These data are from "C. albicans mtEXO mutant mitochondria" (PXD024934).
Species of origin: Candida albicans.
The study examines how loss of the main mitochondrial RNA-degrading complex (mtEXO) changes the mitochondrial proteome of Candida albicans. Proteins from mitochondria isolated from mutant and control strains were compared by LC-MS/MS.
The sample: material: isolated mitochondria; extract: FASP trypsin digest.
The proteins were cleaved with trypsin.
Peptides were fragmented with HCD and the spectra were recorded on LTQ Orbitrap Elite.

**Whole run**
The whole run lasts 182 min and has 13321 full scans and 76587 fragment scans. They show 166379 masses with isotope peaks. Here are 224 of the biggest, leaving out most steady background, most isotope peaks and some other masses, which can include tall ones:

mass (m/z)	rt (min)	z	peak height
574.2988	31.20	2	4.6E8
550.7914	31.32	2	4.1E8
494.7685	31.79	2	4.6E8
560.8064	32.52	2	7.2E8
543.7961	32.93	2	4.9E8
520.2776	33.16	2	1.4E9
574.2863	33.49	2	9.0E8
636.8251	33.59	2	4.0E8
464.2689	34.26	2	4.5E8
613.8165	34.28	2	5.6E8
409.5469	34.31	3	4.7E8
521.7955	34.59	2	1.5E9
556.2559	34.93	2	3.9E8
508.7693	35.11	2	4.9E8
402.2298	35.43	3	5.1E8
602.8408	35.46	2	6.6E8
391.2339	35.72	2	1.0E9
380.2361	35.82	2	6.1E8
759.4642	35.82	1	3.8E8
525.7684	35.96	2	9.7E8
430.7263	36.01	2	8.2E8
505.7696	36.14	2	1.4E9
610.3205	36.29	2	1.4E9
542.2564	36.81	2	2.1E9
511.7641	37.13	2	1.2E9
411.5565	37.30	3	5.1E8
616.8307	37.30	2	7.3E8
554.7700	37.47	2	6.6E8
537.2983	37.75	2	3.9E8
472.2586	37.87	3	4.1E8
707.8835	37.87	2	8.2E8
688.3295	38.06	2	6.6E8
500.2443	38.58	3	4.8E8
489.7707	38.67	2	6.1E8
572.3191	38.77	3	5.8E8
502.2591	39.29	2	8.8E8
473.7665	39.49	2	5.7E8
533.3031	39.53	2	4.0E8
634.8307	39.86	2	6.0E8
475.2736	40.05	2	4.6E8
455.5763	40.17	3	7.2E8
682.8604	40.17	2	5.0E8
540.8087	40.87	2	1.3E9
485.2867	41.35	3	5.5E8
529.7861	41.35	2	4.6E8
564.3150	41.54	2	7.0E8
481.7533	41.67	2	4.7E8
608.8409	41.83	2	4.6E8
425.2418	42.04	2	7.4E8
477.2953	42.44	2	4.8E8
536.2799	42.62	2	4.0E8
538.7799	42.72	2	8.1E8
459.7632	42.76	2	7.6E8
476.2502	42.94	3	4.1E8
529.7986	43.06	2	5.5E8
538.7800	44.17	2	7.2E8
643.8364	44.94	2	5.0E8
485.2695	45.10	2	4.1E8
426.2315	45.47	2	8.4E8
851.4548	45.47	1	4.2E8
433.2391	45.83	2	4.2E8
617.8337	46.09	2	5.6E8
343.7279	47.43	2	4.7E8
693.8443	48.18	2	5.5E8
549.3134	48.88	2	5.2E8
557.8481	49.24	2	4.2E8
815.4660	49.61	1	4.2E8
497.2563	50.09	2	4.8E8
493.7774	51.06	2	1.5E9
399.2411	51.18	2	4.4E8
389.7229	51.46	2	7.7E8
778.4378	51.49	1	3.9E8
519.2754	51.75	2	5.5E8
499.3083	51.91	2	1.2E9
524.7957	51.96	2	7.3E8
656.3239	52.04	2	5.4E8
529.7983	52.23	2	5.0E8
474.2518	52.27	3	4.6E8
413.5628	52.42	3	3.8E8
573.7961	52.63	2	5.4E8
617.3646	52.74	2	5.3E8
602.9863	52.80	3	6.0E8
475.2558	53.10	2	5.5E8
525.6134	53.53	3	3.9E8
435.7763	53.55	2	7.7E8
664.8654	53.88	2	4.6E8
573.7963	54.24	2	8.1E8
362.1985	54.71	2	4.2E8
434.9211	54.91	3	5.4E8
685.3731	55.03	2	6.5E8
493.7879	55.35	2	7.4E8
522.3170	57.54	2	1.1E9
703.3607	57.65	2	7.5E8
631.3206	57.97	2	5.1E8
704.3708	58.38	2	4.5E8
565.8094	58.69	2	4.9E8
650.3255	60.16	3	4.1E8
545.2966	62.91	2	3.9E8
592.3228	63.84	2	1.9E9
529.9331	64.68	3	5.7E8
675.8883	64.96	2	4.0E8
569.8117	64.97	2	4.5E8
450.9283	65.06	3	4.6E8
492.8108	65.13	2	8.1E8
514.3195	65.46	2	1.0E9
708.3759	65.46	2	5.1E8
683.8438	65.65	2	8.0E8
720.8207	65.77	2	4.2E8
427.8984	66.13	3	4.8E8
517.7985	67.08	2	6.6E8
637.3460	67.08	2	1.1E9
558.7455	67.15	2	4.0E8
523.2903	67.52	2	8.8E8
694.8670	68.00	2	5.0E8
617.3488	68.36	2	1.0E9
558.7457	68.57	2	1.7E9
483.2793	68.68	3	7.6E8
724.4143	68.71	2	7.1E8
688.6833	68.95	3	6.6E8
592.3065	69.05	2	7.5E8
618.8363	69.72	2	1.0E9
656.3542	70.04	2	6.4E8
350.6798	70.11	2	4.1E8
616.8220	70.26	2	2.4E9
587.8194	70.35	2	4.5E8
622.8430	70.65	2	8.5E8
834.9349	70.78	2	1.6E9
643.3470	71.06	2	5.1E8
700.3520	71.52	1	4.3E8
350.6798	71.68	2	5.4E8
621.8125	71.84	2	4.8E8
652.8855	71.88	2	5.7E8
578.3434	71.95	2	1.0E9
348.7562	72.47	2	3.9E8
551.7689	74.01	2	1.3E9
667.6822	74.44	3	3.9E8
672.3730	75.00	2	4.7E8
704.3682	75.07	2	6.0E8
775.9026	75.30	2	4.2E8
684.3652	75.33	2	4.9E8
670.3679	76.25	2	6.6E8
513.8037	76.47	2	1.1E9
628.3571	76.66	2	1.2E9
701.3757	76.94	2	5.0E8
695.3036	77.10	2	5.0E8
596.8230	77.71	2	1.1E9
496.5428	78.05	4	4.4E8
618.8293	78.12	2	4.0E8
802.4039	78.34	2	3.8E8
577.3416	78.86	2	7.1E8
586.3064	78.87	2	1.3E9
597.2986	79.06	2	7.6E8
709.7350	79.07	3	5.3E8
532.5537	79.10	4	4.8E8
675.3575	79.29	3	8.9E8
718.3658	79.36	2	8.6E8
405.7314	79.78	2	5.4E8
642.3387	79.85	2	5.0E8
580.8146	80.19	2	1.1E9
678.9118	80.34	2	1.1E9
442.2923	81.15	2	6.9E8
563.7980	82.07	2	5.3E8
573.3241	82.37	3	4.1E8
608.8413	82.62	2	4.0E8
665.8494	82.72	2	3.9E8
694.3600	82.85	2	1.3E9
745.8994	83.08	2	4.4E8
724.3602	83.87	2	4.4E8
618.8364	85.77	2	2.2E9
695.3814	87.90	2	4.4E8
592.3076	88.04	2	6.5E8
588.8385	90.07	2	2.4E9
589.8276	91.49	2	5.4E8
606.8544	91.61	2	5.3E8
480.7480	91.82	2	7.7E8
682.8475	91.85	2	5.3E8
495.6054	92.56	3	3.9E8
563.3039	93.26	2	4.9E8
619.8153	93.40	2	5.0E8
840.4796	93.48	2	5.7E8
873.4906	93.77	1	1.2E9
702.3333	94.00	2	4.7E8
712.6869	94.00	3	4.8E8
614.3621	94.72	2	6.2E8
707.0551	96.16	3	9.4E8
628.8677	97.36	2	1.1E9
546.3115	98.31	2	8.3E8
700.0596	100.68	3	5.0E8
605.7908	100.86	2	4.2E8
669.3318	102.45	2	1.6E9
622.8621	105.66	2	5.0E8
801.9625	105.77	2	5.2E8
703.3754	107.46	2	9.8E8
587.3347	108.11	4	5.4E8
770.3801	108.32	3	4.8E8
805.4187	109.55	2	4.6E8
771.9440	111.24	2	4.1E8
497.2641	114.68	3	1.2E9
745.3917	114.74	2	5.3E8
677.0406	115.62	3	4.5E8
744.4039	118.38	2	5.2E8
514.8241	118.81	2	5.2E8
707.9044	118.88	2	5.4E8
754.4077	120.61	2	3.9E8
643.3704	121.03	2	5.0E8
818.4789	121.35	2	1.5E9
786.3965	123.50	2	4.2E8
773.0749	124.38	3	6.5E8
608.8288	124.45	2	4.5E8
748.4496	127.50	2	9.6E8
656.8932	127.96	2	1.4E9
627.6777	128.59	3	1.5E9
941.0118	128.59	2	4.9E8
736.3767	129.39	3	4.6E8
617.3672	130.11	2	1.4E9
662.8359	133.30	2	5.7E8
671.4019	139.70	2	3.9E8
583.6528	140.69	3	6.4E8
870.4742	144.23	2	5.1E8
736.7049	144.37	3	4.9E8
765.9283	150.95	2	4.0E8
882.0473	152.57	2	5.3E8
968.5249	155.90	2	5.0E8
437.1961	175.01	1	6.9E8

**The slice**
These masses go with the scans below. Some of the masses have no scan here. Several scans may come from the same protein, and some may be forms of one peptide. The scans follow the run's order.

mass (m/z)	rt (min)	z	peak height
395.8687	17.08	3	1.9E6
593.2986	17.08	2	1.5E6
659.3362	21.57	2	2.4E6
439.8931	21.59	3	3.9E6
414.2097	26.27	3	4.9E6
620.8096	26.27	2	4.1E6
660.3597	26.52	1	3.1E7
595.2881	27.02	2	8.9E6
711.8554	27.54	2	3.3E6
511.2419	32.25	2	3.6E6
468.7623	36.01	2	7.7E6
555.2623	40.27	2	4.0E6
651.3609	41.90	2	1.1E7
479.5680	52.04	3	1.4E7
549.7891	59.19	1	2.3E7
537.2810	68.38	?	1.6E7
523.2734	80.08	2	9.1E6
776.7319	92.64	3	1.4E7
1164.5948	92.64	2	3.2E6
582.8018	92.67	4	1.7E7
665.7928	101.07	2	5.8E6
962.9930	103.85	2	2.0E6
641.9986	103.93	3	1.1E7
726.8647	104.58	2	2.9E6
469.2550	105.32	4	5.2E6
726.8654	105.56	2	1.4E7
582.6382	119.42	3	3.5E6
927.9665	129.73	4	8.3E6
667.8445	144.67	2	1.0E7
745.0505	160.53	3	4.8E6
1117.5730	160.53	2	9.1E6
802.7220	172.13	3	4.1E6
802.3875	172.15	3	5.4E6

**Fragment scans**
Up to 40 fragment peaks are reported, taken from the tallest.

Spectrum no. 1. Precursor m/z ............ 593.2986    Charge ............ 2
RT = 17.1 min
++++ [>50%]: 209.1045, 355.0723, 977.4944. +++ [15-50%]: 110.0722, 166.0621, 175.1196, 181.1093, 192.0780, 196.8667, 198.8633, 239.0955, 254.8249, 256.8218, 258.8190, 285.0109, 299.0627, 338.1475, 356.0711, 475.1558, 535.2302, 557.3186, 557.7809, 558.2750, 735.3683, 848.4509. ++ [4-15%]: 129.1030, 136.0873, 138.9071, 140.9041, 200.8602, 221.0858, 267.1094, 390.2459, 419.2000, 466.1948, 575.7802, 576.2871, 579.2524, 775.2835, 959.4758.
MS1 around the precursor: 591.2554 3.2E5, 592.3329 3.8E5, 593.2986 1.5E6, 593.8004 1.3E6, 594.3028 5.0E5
Rank 1: AHELSEESKR (firm, 99%)
Protein: Smr domain-containing protein (CAALFM_C206920CA, Q59Z54)
Labelled peaks:
mz,ion
175.12,y1
390.25,y3
735.37,y6
848.45,y7
977.49,y8
557.78,y9++
209.10,b2
338.15,b3
959.48,y8-H2O
181.11,a2
267.11,int. HE
110.07,immonium H

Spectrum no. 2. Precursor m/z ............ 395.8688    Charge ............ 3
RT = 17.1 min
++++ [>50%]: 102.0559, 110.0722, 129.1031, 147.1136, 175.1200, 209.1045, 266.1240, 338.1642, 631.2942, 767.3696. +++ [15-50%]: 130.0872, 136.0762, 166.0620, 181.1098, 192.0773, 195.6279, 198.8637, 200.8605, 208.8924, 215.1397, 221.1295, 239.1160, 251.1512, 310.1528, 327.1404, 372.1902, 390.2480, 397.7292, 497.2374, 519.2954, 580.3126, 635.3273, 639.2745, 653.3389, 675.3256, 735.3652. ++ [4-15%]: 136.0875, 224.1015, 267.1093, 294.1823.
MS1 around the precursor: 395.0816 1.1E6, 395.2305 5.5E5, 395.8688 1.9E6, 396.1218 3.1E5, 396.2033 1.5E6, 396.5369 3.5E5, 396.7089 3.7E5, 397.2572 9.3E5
The same neutral mass as scan 1, at another charge and at about the same time. Recurring here: scan 1's b2, y1, y3 and y6.
Rank 1: AHELSEESKR (firm, 99%)
Protein: Smr domain-containing protein (CAALFM_C206920CA, Q59Z54)
Labelled peaks:
mz,ion
175.12,y1
390.25,y3
195.63,y3++
519.30,y4
735.37,y6
372.19,y9+++
209.10,b2
497.24,b9-H2O++
181.11,a2
310.15,a3
102.06,immonium E
110.07,immonium H

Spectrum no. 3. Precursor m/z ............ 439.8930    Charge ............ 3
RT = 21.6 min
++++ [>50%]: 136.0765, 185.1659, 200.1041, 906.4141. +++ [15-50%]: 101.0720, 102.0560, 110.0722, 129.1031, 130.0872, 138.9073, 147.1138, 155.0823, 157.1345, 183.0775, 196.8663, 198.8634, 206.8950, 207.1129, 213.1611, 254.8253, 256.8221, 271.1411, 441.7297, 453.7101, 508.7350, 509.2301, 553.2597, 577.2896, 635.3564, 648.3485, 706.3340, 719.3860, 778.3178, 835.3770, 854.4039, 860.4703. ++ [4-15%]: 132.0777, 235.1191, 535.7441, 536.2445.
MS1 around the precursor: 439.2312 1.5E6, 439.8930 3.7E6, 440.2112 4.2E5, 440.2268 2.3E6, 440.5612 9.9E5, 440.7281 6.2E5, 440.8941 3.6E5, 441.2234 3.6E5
Rank 1: VLAQAEEC[Carbamidomethyl]NRK (firm, 99%)
Protein: Smr domain-containing protein (CAALFM_C206920CA, Q59Z54)
Labelled peaks:
mz,ion
147.11,y1
577.29,y4
706.33,y5
835.38,y6
906.41,y7
453.71,y7++
553.26,y9++
213.16,b2
129.10,y1-H2O
130.09,y1-NH3
508.74,y8-H2O++
509.23,y8-NH3++
185.17,a2
271.14,int. AQA
101.07,immonium Q
102.06,immonium E

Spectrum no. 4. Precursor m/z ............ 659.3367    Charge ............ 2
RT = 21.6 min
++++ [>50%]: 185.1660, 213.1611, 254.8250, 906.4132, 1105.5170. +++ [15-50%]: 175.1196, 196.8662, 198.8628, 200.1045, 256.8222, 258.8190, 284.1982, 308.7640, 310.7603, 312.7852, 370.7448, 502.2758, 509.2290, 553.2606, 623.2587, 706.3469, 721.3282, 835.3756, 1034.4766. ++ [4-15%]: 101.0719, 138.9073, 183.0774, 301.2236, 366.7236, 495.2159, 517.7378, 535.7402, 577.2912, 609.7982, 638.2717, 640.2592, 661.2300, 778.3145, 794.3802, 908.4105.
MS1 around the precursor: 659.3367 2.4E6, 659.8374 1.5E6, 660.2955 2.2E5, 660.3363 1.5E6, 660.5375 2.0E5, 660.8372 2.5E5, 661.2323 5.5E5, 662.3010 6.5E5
The same neutral mass as scan 3, at another charge and at about the same time. The peaks in common include that scan's b2, y4, y6, y7 and y9++.
Rank 1: VLAQAEEC[Carbamidomethyl]NRK (firm, 99%)
Protein: Smr domain-containing protein (CAALFM_C206920CA, Q59Z54)
Labelled peaks:
mz,ion
577.29,y4
835.38,y6
906.41,y7
1034.48,y8
517.74,y8++
1105.52,y9
553.26,y9++
609.80,y10++
213.16,b2
284.20,b3
509.23,y8-NH3++
185.17,a2
200.10,int. AQ
101.07,immonium Q

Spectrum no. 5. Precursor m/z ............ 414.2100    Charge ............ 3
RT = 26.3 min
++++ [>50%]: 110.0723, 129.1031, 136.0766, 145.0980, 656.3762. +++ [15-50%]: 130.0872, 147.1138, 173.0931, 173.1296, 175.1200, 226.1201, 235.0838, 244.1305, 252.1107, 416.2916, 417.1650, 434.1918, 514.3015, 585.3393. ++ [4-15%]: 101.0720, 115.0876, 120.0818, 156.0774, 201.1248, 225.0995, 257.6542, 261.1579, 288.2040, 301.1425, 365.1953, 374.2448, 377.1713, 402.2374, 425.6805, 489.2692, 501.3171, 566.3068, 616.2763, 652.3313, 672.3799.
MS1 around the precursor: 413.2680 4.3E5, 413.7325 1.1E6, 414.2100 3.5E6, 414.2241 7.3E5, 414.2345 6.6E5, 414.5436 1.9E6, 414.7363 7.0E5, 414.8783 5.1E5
Rank 1: NHISHYDLNK (firm, 99%)
Protein: Mannan polymerase complex subunit MNN9 (MNN9, P53697)
Labelled peaks:
mz,ion
147.11,y1
261.16,y2
374.24,y3
489.27,y4
652.33,y5
252.11,b2
365.20,b3
434.19,b7++
129.10,y1-H2O
130.09,y1-NH3
244.13,y2-NH3
235.08,b2-NH3
425.68,b7-NH3++
173.13,int. IS-CO
201.12,int. IS
225.10,int. SH
110.07,immonium H
136.08,immonium Y

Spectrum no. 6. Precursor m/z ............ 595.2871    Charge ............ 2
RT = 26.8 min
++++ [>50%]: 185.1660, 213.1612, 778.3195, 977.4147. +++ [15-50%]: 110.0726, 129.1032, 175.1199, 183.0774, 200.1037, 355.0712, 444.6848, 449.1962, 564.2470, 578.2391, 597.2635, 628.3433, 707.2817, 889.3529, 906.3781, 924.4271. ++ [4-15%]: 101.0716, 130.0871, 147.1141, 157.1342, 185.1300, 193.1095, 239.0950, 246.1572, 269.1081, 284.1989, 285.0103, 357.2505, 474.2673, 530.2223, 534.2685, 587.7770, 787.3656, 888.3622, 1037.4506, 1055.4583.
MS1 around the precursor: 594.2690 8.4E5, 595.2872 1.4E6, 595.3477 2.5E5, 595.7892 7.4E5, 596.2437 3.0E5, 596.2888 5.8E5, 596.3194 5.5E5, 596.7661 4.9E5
Compared with scan 3, the neutral mass is about 128.10 Da lighter. Shared peaks include that scan's b2. Moved by the same mass: scan 3's y4 to 449.20 (y3 here), y5 to 578.24 (y4 here), y6 to 707.28 (y5 here), y7 to 778.32 (y6 here).
Rank 1: VLAQAEEC[Carbamidomethyl]NR (firm, 99%)
Protein: Smr domain-containing protein (CAALFM_C206920CA, Q59Z54)
Labelled peaks:
mz,ion
175.12,y1
449.20,y3
578.24,y4
707.28,y5
778.32,y6
906.38,y7
977.41,y8
213.16,b2
284.20,b3
888.36,y7-H2O
889.35,y7-NH3
444.68,y7-H2O++
185.17,a2
157.13,int. LA-CO
185.13,int. LA
200.10,int. AQ
101.07,immonium Q

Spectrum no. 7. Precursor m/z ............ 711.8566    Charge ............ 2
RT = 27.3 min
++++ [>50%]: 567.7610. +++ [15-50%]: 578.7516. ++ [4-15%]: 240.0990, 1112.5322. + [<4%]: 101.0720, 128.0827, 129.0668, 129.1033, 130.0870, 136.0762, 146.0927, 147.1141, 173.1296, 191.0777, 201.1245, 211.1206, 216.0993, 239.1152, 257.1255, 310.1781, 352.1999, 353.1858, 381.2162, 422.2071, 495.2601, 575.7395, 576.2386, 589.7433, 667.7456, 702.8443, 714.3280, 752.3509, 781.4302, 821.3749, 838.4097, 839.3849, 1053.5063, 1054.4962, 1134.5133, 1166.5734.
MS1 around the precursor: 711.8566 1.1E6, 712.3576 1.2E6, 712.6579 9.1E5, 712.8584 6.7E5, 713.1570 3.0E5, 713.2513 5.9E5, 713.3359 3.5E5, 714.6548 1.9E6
Rank 1: QQLSQQSQNAYK (firm, 99%)
Protein: Smr domain-containing protein (CAALFM_C206920CA, Q59Z54)
Labelled peaks:
mz,ion
147.11,y1
310.18,y2
381.22,y3
495.26,y4
838.41,y7
1053.51,y9
257.13,b2
129.10,y1-H2O
130.09,y1-NH3
821.37,y7-NH3
239.12,b2-H2O
240.10,b2-NH3
352.20,b3-H2O
353.19,b3-NH3
101.07,a1
702.84,p-H2O++
136.08,immonium Y

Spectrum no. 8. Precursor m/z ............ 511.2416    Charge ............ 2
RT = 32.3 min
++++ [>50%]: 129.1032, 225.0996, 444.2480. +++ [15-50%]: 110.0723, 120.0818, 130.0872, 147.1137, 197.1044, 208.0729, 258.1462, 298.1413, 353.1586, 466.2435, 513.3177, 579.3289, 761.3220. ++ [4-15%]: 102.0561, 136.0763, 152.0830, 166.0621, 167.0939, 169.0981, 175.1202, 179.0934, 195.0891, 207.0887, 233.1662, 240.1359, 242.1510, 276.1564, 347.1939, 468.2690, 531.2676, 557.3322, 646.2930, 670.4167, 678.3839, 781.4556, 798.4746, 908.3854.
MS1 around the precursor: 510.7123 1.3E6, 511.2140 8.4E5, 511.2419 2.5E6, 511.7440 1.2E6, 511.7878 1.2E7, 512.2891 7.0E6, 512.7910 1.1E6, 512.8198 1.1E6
Rank 1: LFDDNNQR (good, 90%)
Protein: Smr domain-containing protein (CAALFM_C206920CA, Q59Z54)
Labelled peaks:
mz,ion
175.12,y1
531.27,y4
646.29,y5
761.32,y6
908.39,y7
233.17,a2
120.08,immonium F

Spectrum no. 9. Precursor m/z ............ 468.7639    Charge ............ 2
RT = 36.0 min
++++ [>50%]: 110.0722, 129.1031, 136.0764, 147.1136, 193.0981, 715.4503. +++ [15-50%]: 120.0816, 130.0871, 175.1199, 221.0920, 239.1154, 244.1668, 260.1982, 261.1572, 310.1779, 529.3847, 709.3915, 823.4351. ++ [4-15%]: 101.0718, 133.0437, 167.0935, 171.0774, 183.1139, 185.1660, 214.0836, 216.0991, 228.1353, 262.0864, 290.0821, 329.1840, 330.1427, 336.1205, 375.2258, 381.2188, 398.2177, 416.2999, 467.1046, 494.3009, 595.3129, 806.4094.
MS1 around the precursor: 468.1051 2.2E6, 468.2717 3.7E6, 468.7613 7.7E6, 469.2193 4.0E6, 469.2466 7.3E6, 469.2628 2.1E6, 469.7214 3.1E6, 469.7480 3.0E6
Rank 1: INSQLAYK (firm, 99%)
Protein: Mmc1 C-terminal domain-containing protein (CAALFM_C200590WA, A0A1D8PG47)
Labelled peaks:
mz,ion
147.11,y1
310.18,y2
381.22,y3
494.30,y4
709.39,y6
823.44,y7
228.14,b2
129.10,y1-H2O
130.09,y1-NH3
806.41,y7-NH3
329.18,int. SQL
330.14,int. NSQ
101.07,immonium Q
136.08,immonium Y

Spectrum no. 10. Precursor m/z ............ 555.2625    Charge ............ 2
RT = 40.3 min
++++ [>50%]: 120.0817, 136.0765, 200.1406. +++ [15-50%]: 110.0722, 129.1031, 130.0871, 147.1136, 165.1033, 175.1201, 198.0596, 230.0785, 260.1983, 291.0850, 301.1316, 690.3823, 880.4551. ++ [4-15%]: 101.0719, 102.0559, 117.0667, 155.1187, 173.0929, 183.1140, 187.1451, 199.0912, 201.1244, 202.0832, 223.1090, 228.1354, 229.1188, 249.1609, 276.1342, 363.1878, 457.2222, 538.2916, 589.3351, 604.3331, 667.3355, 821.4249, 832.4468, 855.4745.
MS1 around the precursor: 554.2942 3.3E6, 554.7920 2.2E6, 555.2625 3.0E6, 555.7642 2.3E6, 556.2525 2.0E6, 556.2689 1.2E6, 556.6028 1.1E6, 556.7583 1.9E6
Rank 1: NDNVEYDIK (firm, 99%)
Protein: Mmc1 C-terminal domain-containing protein (CAALFM_C200590WA, A0A1D8PG47)
Labelled peaks:
mz,ion
147.11,y1
260.20,y2
538.29,y4
667.34,y5
880.46,y7
230.08,b2
129.10,y1-H2O
130.09,y1-NH3
202.08,a2
102.06,immonium E
136.08,immonium Y

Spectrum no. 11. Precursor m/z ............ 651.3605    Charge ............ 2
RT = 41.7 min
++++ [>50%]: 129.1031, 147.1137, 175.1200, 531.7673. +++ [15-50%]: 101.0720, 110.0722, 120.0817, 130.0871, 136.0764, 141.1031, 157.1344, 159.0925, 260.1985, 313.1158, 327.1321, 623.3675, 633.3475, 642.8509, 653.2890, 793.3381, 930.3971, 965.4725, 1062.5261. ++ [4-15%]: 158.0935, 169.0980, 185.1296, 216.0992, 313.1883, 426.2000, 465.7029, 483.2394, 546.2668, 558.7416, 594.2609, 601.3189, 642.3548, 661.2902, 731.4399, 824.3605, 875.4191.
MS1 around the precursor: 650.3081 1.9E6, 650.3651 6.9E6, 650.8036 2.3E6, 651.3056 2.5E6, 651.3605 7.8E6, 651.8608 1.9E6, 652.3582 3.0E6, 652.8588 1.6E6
Rank 1: QSNLQLDKDIK (good, 90%)
Protein: Mmc1 C-terminal domain-containing protein (CAALFM_C200590WA, A0A1D8PG47)
Labelled peaks:
mz,ion
147.11,y1
260.20,y2
731.44,y6
216.10,b2
129.10,y1-H2O
130.09,y1-NH3
601.32,y5-NH3
313.12,b3-NH3
426.20,b4-NH3
101.07,a1
642.35,p-H2O++
642.85,p-NH3++

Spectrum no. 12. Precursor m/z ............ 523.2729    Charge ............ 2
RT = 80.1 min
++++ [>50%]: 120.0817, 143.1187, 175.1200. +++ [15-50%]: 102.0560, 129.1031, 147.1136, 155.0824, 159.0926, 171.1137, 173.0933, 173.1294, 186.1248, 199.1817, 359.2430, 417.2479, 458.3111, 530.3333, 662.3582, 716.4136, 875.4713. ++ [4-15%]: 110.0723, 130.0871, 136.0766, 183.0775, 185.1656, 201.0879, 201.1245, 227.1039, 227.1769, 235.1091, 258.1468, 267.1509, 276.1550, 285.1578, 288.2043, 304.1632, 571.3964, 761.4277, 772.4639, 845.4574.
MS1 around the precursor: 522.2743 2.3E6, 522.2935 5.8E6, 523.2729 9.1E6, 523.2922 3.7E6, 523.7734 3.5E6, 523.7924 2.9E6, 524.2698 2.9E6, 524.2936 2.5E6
Rank 1: EAEWILER (firm, 99%)
Protein: Smr domain-containing protein (CAALFM_C206920CA, Q59Z54)
Labelled peaks:
mz,ion
175.12,y1
304.16,y2
417.25,y3
530.33,y4
716.41,y5
845.46,y6
201.09,b2
183.08,b2-H2O
102.06,a1
173.09,a2
159.09,immonium W
Looks chimeric with: GLNVC[Carbamidomethyl]LLEK/2 at m/z 523.29, with y1 147.11, b2 171.11, y2 276.16, b3 285.16, y5 662.36, y6 761.43, y7 875.47

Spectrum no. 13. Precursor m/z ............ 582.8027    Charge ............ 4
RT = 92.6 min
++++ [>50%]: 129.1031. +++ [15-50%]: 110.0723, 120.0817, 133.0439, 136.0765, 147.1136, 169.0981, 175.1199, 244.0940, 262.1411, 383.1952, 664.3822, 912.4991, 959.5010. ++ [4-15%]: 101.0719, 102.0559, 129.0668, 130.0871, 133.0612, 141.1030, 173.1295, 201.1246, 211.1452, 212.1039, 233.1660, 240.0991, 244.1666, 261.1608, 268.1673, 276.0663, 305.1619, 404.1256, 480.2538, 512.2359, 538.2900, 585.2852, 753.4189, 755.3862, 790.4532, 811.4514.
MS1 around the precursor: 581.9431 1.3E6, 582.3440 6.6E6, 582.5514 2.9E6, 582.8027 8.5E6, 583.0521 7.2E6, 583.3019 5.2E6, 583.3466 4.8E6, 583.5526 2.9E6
Rank 1: IKPAVDELC[Carbamidomethyl]DQVGLNHYIDK via the M+1 peak (good, 90%)
Protein: Smr domain-containing protein (CAALFM_C206920CA, Q59Z54)
Labelled peaks:
mz,ion
147.11,y1
262.14,y2
538.29,y4
959.50,y8
480.25,y8++
753.42,b7
129.10,y1-H2O
130.09,y1-NH3
268.17,int. PAV
383.20,int. PAVD
404.13,int. C[Carbamidomethyl]DQ
512.24,int. PAVDE
101.07,immonium Q
102.06,immonium E
110.07,immonium H
133.04,immonium C(cam)
136.08,immonium Y

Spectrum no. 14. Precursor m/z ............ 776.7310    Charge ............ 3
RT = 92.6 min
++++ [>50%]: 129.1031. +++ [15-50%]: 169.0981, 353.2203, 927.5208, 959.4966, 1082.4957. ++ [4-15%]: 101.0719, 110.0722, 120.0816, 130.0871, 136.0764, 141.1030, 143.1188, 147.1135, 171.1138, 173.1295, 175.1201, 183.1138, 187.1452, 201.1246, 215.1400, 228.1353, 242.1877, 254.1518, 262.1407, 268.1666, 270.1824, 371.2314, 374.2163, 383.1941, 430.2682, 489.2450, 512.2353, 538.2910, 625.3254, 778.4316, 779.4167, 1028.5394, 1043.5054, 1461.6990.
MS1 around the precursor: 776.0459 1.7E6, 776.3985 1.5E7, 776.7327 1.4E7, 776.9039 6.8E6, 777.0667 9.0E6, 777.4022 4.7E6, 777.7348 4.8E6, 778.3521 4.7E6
Rank 1: IKPAVDELC[Carbamidomethyl]DQVGLNHYIDK via the M+1 peak (good, 90%)
Protein: Smr domain-containing protein (CAALFM_C206920CA, Q59Z54)
Labelled peaks:
mz,ion
147.11,y1
262.14,y2
538.29,y4
959.50,y8
1461.70,y12
1043.51,y18++
242.19,b2
129.10,y1-H2O
130.09,y1-NH3
101.07,immonium Q
110.07,immonium H
136.08,immonium Y

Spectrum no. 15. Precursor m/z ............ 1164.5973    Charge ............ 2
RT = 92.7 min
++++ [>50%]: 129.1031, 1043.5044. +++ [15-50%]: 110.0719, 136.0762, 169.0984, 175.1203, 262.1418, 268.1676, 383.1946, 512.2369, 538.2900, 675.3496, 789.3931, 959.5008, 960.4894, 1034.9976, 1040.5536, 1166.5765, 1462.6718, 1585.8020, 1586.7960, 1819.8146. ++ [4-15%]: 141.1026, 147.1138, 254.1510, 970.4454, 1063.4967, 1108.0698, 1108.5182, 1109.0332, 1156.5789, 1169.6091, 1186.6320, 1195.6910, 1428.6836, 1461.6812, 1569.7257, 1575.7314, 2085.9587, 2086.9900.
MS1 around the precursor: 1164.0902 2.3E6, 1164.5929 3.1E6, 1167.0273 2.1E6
Rank 1: IKPAVDELC[Carbamidomethyl]DQVGLNHYIDK via the M+1 peak (good, 90%)
Protein: Smr domain-containing protein (CAALFM_C206920CA, Q59Z54)
Labelled peaks:
mz,ion
147.11,y1
262.14,y2
538.29,y4
675.35,y5
789.39,y6
959.50,y8
1186.63,y10
1461.68,y12
1043.50,y18++
129.10,y1-H2O
1040.55,y9-H2O
1169.61,y10-NH3
1035.00,y18-NH3++
268.17,int. PAV
383.19,int. PAVD
512.24,int. PAVDE
110.07,immonium H
136.08,immonium Y

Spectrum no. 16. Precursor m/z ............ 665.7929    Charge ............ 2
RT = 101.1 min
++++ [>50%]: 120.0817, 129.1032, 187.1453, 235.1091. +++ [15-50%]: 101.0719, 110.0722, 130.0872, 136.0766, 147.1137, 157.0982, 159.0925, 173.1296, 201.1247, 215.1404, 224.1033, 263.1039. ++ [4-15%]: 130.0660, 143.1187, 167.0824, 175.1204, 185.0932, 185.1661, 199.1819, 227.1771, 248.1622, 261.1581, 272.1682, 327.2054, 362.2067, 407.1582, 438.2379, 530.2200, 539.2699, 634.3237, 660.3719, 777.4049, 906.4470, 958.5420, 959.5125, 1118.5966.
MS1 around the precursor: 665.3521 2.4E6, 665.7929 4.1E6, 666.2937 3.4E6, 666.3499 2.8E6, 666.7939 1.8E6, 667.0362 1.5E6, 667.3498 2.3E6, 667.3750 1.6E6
Rank 1: DFFMNHFMNK (good, 90%)
Protein: Mmc1 C-terminal domain-containing protein (CAALFM_C200590WA, A0A1D8PG47)
Labelled peaks:
mz,ion
147.11,y1
261.16,y2
539.27,y4
263.10,b2
129.10,y1-H2O
130.09,y1-NH3
235.11,a2
530.22,int. FMNH
110.07,immonium H
120.08,immonium F

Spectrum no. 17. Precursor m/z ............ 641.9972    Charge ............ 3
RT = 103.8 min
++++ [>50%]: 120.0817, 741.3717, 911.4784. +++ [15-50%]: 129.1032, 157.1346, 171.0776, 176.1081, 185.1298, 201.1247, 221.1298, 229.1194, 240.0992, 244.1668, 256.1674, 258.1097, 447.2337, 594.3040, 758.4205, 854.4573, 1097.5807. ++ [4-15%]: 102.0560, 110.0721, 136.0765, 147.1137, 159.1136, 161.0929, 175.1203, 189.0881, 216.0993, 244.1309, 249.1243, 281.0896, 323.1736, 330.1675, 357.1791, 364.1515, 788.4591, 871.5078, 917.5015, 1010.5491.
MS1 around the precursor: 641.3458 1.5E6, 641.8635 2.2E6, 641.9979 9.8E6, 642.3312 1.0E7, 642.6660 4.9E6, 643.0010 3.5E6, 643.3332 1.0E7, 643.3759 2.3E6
Rank 1: FTDLVNTELQDEFKPK (good, 90%)
Protein: Mmc1 C-terminal domain-containing protein (CAALFM_C200590WA, A0A1D8PG47)
Labelled peaks:
mz,ion
147.11,y1
244.17,y2
249.12,b2
364.15,b3
129.10,y1-H2O
221.13,a2
330.17,int. TDL
357.18,int. LQD
102.06,immonium E
120.08,immonium F

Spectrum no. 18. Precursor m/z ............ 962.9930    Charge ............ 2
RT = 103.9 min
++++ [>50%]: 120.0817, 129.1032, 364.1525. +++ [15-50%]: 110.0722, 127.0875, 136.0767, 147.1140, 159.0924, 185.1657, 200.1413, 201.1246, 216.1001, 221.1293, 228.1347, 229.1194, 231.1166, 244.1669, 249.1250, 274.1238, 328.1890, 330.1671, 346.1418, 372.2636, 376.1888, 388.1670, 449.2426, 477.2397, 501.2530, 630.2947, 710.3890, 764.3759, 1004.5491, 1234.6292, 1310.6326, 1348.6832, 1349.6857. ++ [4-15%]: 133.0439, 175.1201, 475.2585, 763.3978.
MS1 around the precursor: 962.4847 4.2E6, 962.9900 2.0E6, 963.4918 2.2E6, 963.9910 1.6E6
Rank 1: FTDLVNTELQDEFKPK via the M+1 peak (firm, 98%)
Protein: Mmc1 C-terminal domain-containing protein (CAALFM_C200590WA, A0A1D8PG47)
Labelled peaks:
mz,ion
147.11,y1
244.17,y2
372.26,y3
763.40,y6
1004.55,y8
1234.63,y10
1348.68,y11
249.13,b2
364.15,b3
477.24,b4
129.10,y1-H2O
231.12,b2-H2O
346.14,b3-H2O
221.13,a2
449.24,a4
201.12,int. DL-CO
216.10,int. NT
229.12,int. DL
328.19,int. DLV
330.17,int. TDL
120.08,immonium F
1349.69,y11 isotope

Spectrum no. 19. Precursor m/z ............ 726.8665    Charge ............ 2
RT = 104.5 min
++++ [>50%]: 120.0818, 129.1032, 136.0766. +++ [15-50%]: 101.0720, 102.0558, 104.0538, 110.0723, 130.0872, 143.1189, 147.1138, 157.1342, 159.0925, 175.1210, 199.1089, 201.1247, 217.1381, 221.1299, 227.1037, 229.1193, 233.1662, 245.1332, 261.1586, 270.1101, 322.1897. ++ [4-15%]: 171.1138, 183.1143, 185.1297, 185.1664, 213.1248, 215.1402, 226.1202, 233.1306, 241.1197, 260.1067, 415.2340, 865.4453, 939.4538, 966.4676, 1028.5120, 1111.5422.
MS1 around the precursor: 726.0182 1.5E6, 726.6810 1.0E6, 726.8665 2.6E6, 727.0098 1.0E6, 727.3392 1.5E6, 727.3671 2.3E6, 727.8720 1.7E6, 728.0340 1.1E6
Rank 1: FLPEYWENINK (good, 90%)
Protein: Mannan polymerase complex subunit MNN9 (MNN9, P53697)
Labelled peaks:
mz,ion
147.11,y1
966.47,y7
261.16,b2
129.10,y1-H2O
130.09,y1-NH3
233.17,a2
102.06,immonium E
120.08,immonium F
136.08,immonium Y
159.09,immonium W

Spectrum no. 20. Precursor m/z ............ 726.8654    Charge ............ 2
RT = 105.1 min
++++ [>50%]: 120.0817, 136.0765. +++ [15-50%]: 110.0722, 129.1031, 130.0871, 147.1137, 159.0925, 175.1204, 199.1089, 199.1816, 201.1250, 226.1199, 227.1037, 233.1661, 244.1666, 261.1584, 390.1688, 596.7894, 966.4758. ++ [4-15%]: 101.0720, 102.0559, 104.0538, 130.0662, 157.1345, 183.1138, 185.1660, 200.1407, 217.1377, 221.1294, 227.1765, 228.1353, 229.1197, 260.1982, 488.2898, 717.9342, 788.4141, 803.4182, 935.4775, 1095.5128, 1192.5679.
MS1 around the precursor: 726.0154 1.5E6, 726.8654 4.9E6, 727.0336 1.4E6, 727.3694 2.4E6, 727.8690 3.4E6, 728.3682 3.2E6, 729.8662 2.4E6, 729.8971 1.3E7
Same precursor as scan 19. Recurring here: that scan's b2, y1 and y7.
Rank 1: FLPEYWENINK (firm, 99%)
Protein: Mannan polymerase complex subunit MNN9 (MNN9, P53697)
Labelled peaks:
mz,ion
147.11,y1
488.29,y4
803.42,y6
966.48,y7
1095.51,y8
596.79,y9++
261.16,b2
1192.57,b9
129.10,y1-H2O
130.09,y1-NH3
233.17,a2
199.11,int. PE-CO
200.14,int. NI-CO
227.10,int. PE
228.14,int. NI
390.17,int. PEY
102.06,immonium E
120.08,immonium F
136.08,immonium Y
159.09,immonium W

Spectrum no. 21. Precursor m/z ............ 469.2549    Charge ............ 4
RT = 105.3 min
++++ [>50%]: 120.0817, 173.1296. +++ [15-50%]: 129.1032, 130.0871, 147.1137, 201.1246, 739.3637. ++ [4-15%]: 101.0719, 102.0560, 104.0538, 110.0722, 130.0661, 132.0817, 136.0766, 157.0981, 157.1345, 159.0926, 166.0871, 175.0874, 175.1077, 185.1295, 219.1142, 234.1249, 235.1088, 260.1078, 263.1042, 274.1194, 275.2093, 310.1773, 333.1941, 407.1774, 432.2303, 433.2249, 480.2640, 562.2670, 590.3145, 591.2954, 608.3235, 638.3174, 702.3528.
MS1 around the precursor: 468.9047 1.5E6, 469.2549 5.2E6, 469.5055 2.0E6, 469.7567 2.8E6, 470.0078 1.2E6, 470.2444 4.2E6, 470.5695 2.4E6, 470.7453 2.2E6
Rank 1: TTQGDDALKELENALKK (tentative, 60%)
Protein: Mannan polymerase complex subunit MNN9 (MNN9, P53697), if the peptide is right
Labelled peaks:
mz,ion
147.11,y1
275.21,y2
129.10,y1-H2O
130.09,y1-NH3
175.11,a2
101.07,immonium Q
102.06,immonium E

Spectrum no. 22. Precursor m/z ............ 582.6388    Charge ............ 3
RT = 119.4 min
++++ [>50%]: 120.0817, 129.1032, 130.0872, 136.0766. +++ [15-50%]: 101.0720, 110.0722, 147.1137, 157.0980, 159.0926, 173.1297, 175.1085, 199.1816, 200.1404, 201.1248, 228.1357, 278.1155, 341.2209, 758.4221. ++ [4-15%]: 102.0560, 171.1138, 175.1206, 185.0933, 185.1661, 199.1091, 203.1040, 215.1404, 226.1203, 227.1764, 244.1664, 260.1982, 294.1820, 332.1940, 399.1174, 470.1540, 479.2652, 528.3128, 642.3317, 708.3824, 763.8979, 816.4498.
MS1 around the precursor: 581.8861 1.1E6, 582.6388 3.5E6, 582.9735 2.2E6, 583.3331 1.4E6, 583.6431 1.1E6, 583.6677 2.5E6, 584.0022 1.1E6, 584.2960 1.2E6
Rank 1: TTQGDDALKELENALK (good, 90%)
Protein: Mannan polymerase complex subunit MNN9 (MNN9, P53697)
Labelled peaks:
mz,ion
147.11,y1
260.20,y2
816.45,y7
708.38,y13++
203.10,b2
129.10,y1-H2O
130.09,y1-NH3
763.90,y14-NH3++
185.09,b2-H2O
175.11,a2
101.07,immonium Q
102.06,immonium E

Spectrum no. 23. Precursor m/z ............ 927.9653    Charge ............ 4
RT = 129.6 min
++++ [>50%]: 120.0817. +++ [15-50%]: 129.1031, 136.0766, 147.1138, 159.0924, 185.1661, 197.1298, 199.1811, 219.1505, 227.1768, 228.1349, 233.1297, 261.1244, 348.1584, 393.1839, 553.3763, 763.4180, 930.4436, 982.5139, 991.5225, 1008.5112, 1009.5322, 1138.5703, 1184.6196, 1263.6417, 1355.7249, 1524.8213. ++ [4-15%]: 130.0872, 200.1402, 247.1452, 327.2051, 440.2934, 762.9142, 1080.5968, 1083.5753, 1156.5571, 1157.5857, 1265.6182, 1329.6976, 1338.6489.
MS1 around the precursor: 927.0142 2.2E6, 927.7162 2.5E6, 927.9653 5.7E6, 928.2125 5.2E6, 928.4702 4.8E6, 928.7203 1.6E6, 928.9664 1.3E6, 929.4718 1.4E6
Rank 1: ILLNVLDNC[Carbamidomethyl]EFTPYSSESTPVTFATSSHSHLIK via the M+1 peak (fair, 70%); alternatively ILLNVLDN[Deamidated]C[Carbamidomethyl]EFTPYSSESTPVTFATSSHSHLIK (speculative, 15%)
Protein: Mmc1 C-terminal domain-containing protein (CAALFM_C200590WA, A0A1D8PG47)
Labelled peaks, taking the likeliest candidate:
mz,ion
147.11,y1
1009.53,y9
1080.60,y10
1524.82,y14
762.91,y14++
1008.51,y19++
1138.57,y21++
227.18,b2
553.38,b5
1184.62,b10
129.10,y1-H2O
130.09,y1-NH3
991.52,y9-H2O
199.18,a2
197.13,int. PV
200.14,int. LN-CO
228.13,int. LN
233.13,int. PY-CO
261.12,int. PY
327.21,int. LNV
348.16,int. PYS
120.08,immonium F
136.08,immonium Y
763.42,y14++ isotope

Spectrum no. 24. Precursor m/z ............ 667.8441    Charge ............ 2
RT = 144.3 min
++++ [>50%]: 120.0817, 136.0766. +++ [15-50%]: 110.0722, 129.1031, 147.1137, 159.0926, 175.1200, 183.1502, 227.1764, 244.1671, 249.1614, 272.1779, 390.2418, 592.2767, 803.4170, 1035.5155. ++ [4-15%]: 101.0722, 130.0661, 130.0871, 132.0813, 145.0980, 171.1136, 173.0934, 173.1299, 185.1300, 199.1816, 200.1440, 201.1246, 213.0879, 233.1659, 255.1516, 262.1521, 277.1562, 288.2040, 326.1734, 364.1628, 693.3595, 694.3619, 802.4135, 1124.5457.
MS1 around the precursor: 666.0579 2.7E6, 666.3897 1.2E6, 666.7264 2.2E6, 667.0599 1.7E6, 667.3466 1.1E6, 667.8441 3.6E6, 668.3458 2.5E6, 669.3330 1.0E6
Rank 1: WLNDLFEEIR (good, 90%)
Protein: Mmc1 C-terminal domain-containing protein (CAALFM_C200590WA, A0A1D8PG47)
Labelled peaks:
mz,ion
175.12,y1
288.20,y2
693.36,y5
1035.52,y8
272.18,a2
120.08,immonium F
159.09,immonium W

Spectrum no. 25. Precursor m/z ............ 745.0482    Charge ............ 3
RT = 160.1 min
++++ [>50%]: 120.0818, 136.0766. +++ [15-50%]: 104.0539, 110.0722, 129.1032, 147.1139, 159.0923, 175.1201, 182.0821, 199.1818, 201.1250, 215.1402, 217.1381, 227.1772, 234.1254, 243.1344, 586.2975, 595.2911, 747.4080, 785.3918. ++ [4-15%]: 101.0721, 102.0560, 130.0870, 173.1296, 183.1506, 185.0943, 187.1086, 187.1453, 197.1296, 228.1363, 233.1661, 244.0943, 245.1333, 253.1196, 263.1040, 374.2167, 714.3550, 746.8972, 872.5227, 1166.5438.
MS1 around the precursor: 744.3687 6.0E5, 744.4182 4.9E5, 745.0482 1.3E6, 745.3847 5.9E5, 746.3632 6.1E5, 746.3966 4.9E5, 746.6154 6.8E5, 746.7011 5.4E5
Rank 1: LIEALMADPLASGNEIWFDK (tentative, 60%)
Protein: Mmc1 C-terminal domain-containing protein (CAALFM_C200590WA, A0A1D8PG47), if the peptide is right
Labelled peaks:
mz,ion
147.11,y1
595.29,y4
1166.54,y10
227.18,b2
129.10,y1-H2O
130.09,y1-NH3
199.18,a2
102.06,immonium E
104.05,immonium M
120.08,immonium F
159.09,immonium W

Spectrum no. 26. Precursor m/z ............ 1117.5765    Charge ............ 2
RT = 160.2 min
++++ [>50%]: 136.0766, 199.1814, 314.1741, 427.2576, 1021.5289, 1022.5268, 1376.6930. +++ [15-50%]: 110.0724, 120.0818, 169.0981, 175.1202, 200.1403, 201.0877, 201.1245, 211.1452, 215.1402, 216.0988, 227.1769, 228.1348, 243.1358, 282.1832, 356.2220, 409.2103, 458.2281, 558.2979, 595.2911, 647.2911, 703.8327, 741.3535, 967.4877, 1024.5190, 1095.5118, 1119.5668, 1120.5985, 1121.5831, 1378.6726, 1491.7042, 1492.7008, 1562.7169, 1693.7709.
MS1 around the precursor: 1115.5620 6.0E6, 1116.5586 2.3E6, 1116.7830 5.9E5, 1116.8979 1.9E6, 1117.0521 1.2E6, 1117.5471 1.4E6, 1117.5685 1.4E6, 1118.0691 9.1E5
Rank 1: LIEALMADPLASGNEIWFDK via the M+1 peak (good, 90%)
Protein: Mmc1 C-terminal domain-containing protein (CAALFM_C200590WA, A0A1D8PG47)
Labelled peaks:
mz,ion
409.21,y3
595.29,y4
1095.51,y9
1376.69,y12
227.18,b2
356.22,b3
427.26,b4
199.18,a2
216.10,int. ASG
282.18,int. PLA
314.17,int. IEA
120.08,immonium F

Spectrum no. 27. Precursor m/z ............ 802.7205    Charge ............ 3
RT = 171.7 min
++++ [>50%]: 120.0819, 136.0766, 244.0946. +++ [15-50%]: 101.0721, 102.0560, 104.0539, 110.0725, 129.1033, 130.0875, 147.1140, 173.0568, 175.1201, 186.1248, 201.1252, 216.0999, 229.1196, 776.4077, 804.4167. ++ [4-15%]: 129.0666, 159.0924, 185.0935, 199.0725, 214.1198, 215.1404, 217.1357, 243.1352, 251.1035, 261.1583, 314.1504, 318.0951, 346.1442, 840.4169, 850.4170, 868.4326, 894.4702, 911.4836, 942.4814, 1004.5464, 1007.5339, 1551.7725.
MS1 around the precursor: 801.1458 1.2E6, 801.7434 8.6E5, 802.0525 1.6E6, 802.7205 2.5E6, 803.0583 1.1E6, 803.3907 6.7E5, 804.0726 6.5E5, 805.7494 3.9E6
Rank 1: DGAMFPSFPFYHLIETEGFAK via the M+2 peak (good, 90%)
Protein: Mannan polymerase complex subunit MNN9 (MNN9, P53697)
Labelled peaks:
mz,ion
147.11,y1
894.47,y8
1007.53,y9
1551.77,y13
776.41,y13++
173.06,b2
244.09,b3
129.10,y1-H2O
130.09,y1-NH3
201.13,y2-NH3
216.10,a3
101.07,int. GA-CO
129.07,int. GA
185.09,int. PS
215.14,int. IE-CO
243.14,int. IE
102.06,immonium E
104.05,immonium M
110.07,immonium H
120.08,immonium F
136.08,immonium Y

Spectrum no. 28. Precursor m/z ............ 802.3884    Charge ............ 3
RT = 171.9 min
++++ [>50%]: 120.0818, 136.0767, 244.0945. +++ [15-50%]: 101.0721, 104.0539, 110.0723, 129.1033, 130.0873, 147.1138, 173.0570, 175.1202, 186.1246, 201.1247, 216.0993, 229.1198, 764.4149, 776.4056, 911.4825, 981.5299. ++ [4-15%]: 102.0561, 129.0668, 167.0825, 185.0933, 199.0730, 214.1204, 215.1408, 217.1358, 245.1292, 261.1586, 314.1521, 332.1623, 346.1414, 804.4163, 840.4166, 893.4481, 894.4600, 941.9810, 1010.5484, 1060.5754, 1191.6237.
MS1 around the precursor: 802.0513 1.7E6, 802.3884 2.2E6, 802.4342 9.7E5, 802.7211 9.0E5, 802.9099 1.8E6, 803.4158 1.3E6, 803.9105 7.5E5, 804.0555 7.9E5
Rank 1: DGAMFPSFPFYHLIETEGFAK via the M+1 peak (good, 90%)
Protein: Mannan polymerase complex subunit MNN9 (MNN9, P53697)
Labelled peaks:
mz,ion
147.11,y1
894.46,y8
776.41,y13++
893.45,y15++
941.98,y16++
173.06,b2
244.09,b3
129.10,y1-H2O
130.09,y1-NH3
201.12,y2-NH3
216.10,a3
101.07,int. GA-CO
129.07,int. GA
167.08,int. PS-H2O
185.09,int. PS
217.14,int. FP-CO
245.13,int. FP
314.15,int. FPS-H2O
332.16,int. FPS
102.06,immonium E
104.05,immonium M
110.07,immonium H
120.08,immonium F
136.08,immonium Y

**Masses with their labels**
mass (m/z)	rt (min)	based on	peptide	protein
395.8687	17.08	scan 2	AHELSEESKR	Smr domain-containing protein (Q59Z54)
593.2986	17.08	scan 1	AHELSEESKR	Smr domain-containing protein (Q59Z54)
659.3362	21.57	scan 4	VLAQAEEC[Carbamidomethyl]NRK	Smr domain-containing protein (Q59Z54)
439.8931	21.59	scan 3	VLAQAEEC[Carbamidomethyl]NRK	Smr domain-containing protein (Q59Z54)
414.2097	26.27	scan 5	NHISHYDLNK	MNN9
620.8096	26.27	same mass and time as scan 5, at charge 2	NHISHYDLNK	MNN9
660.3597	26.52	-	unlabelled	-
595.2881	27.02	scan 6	VLAQAEEC[Carbamidomethyl]NR	Smr domain-containing protein (Q59Z54)
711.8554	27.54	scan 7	QQLSQQSQNAYK	Smr domain-containing protein (Q59Z54)
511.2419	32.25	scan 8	LFDDNNQR	Smr domain-containing protein (Q59Z54)
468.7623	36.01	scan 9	INSQLAYK	Mmc1 C-terminal domain-containing protein (A0A1D8PG47)
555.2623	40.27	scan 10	NDNVEYDIK	Mmc1 C-terminal domain-containing protein (A0A1D8PG47)
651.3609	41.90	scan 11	QSNLQLDKDIK	Mmc1 C-terminal domain-containing protein (A0A1D8PG47)
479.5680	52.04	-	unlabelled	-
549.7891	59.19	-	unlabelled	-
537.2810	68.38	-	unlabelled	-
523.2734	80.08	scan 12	EAEWILER	Smr domain-containing protein (Q59Z54)
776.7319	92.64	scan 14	IKPAVDELC[Carbamidomethyl]DQVGLNHYIDK via the M+1 peak	Smr domain-containing protein (Q59Z54)
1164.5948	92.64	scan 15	IKPAVDELC[Carbamidomethyl]DQVGLNHYIDK via the M+1 peak	Smr domain-containing protein (Q59Z54)
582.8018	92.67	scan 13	IKPAVDELC[Carbamidomethyl]DQVGLNHYIDK via the M+1 peak	Smr domain-containing protein (Q59Z54)
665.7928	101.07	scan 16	DFFMNHFMNK	Mmc1 C-terminal domain-containing protein (A0A1D8PG47)
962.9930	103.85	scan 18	FTDLVNTELQDEFKPK via the M+1 peak	Mmc1 C-terminal domain-containing protein (A0A1D8PG47)
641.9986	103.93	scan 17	FTDLVNTELQDEFKPK	Mmc1 C-terminal domain-containing protein (A0A1D8PG47)
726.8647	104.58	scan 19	FLPEYWENINK	MNN9
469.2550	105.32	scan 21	TTQGDDALKELENALKK (uncertain)	MNN9, if the peptide is right
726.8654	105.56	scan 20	FLPEYWENINK	MNN9
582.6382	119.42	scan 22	TTQGDDALKELENALK	MNN9
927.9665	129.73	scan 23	ILLNVLDNC[Carbamidomethyl]EFTPYSSESTPVTFATSSHSHLIK via the M+1 peak (uncertain)	Mmc1 C-terminal domain-containing protein (A0A1D8PG47)
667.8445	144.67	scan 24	WLNDLFEEIR	Mmc1 C-terminal domain-containing protein (A0A1D8PG47)
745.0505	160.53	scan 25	LIEALMADPLASGNEIWFDK (uncertain)	Mmc1 C-terminal domain-containing protein (A0A1D8PG47), if the peptide is right
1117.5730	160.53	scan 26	LIEALMADPLASGNEIWFDK via the M+1 peak	Mmc1 C-terminal domain-containing protein (A0A1D8PG47)
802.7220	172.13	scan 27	DGAMFPSFPFYHLIETEGFAK via the M+2 peak	MNN9
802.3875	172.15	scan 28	DGAMFPSFPFYHLIETEGFAK via the M+1 peak	MNN9

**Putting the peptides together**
- Scans 1, 2, 3, 4, 6, 7, 8, 12, 13, 14 and 15: 7 peptides of Smr domain-containing protein (CAALFM_C206920CA, Q59Z54). These scans cover residues 11-18, 43-54, 61-81, 108-115 and 145-164 of its 256 residues.
- Scans 5, 19, 20, 22, 27 and 28: 4 peptides of Mannan polymerase complex subunit MNN9 (MNN9, P53697). These scans cover residues 71-80, 103-113, 130-145 and 326-346 of its 368 residues. Scan 21 may belong here too.
- Scans 9, 10, 11, 16, 17, 18, 23, 24 and 26: 8 peptides of Mmc1 C-terminal domain-containing protein (CAALFM_C200590WA, A0A1D8PG47). These scans cover residues 97-116, 203-243, 320-335, 353-371, 474-483 and 498-508 of its 526 residues. Scan 25 may belong here too.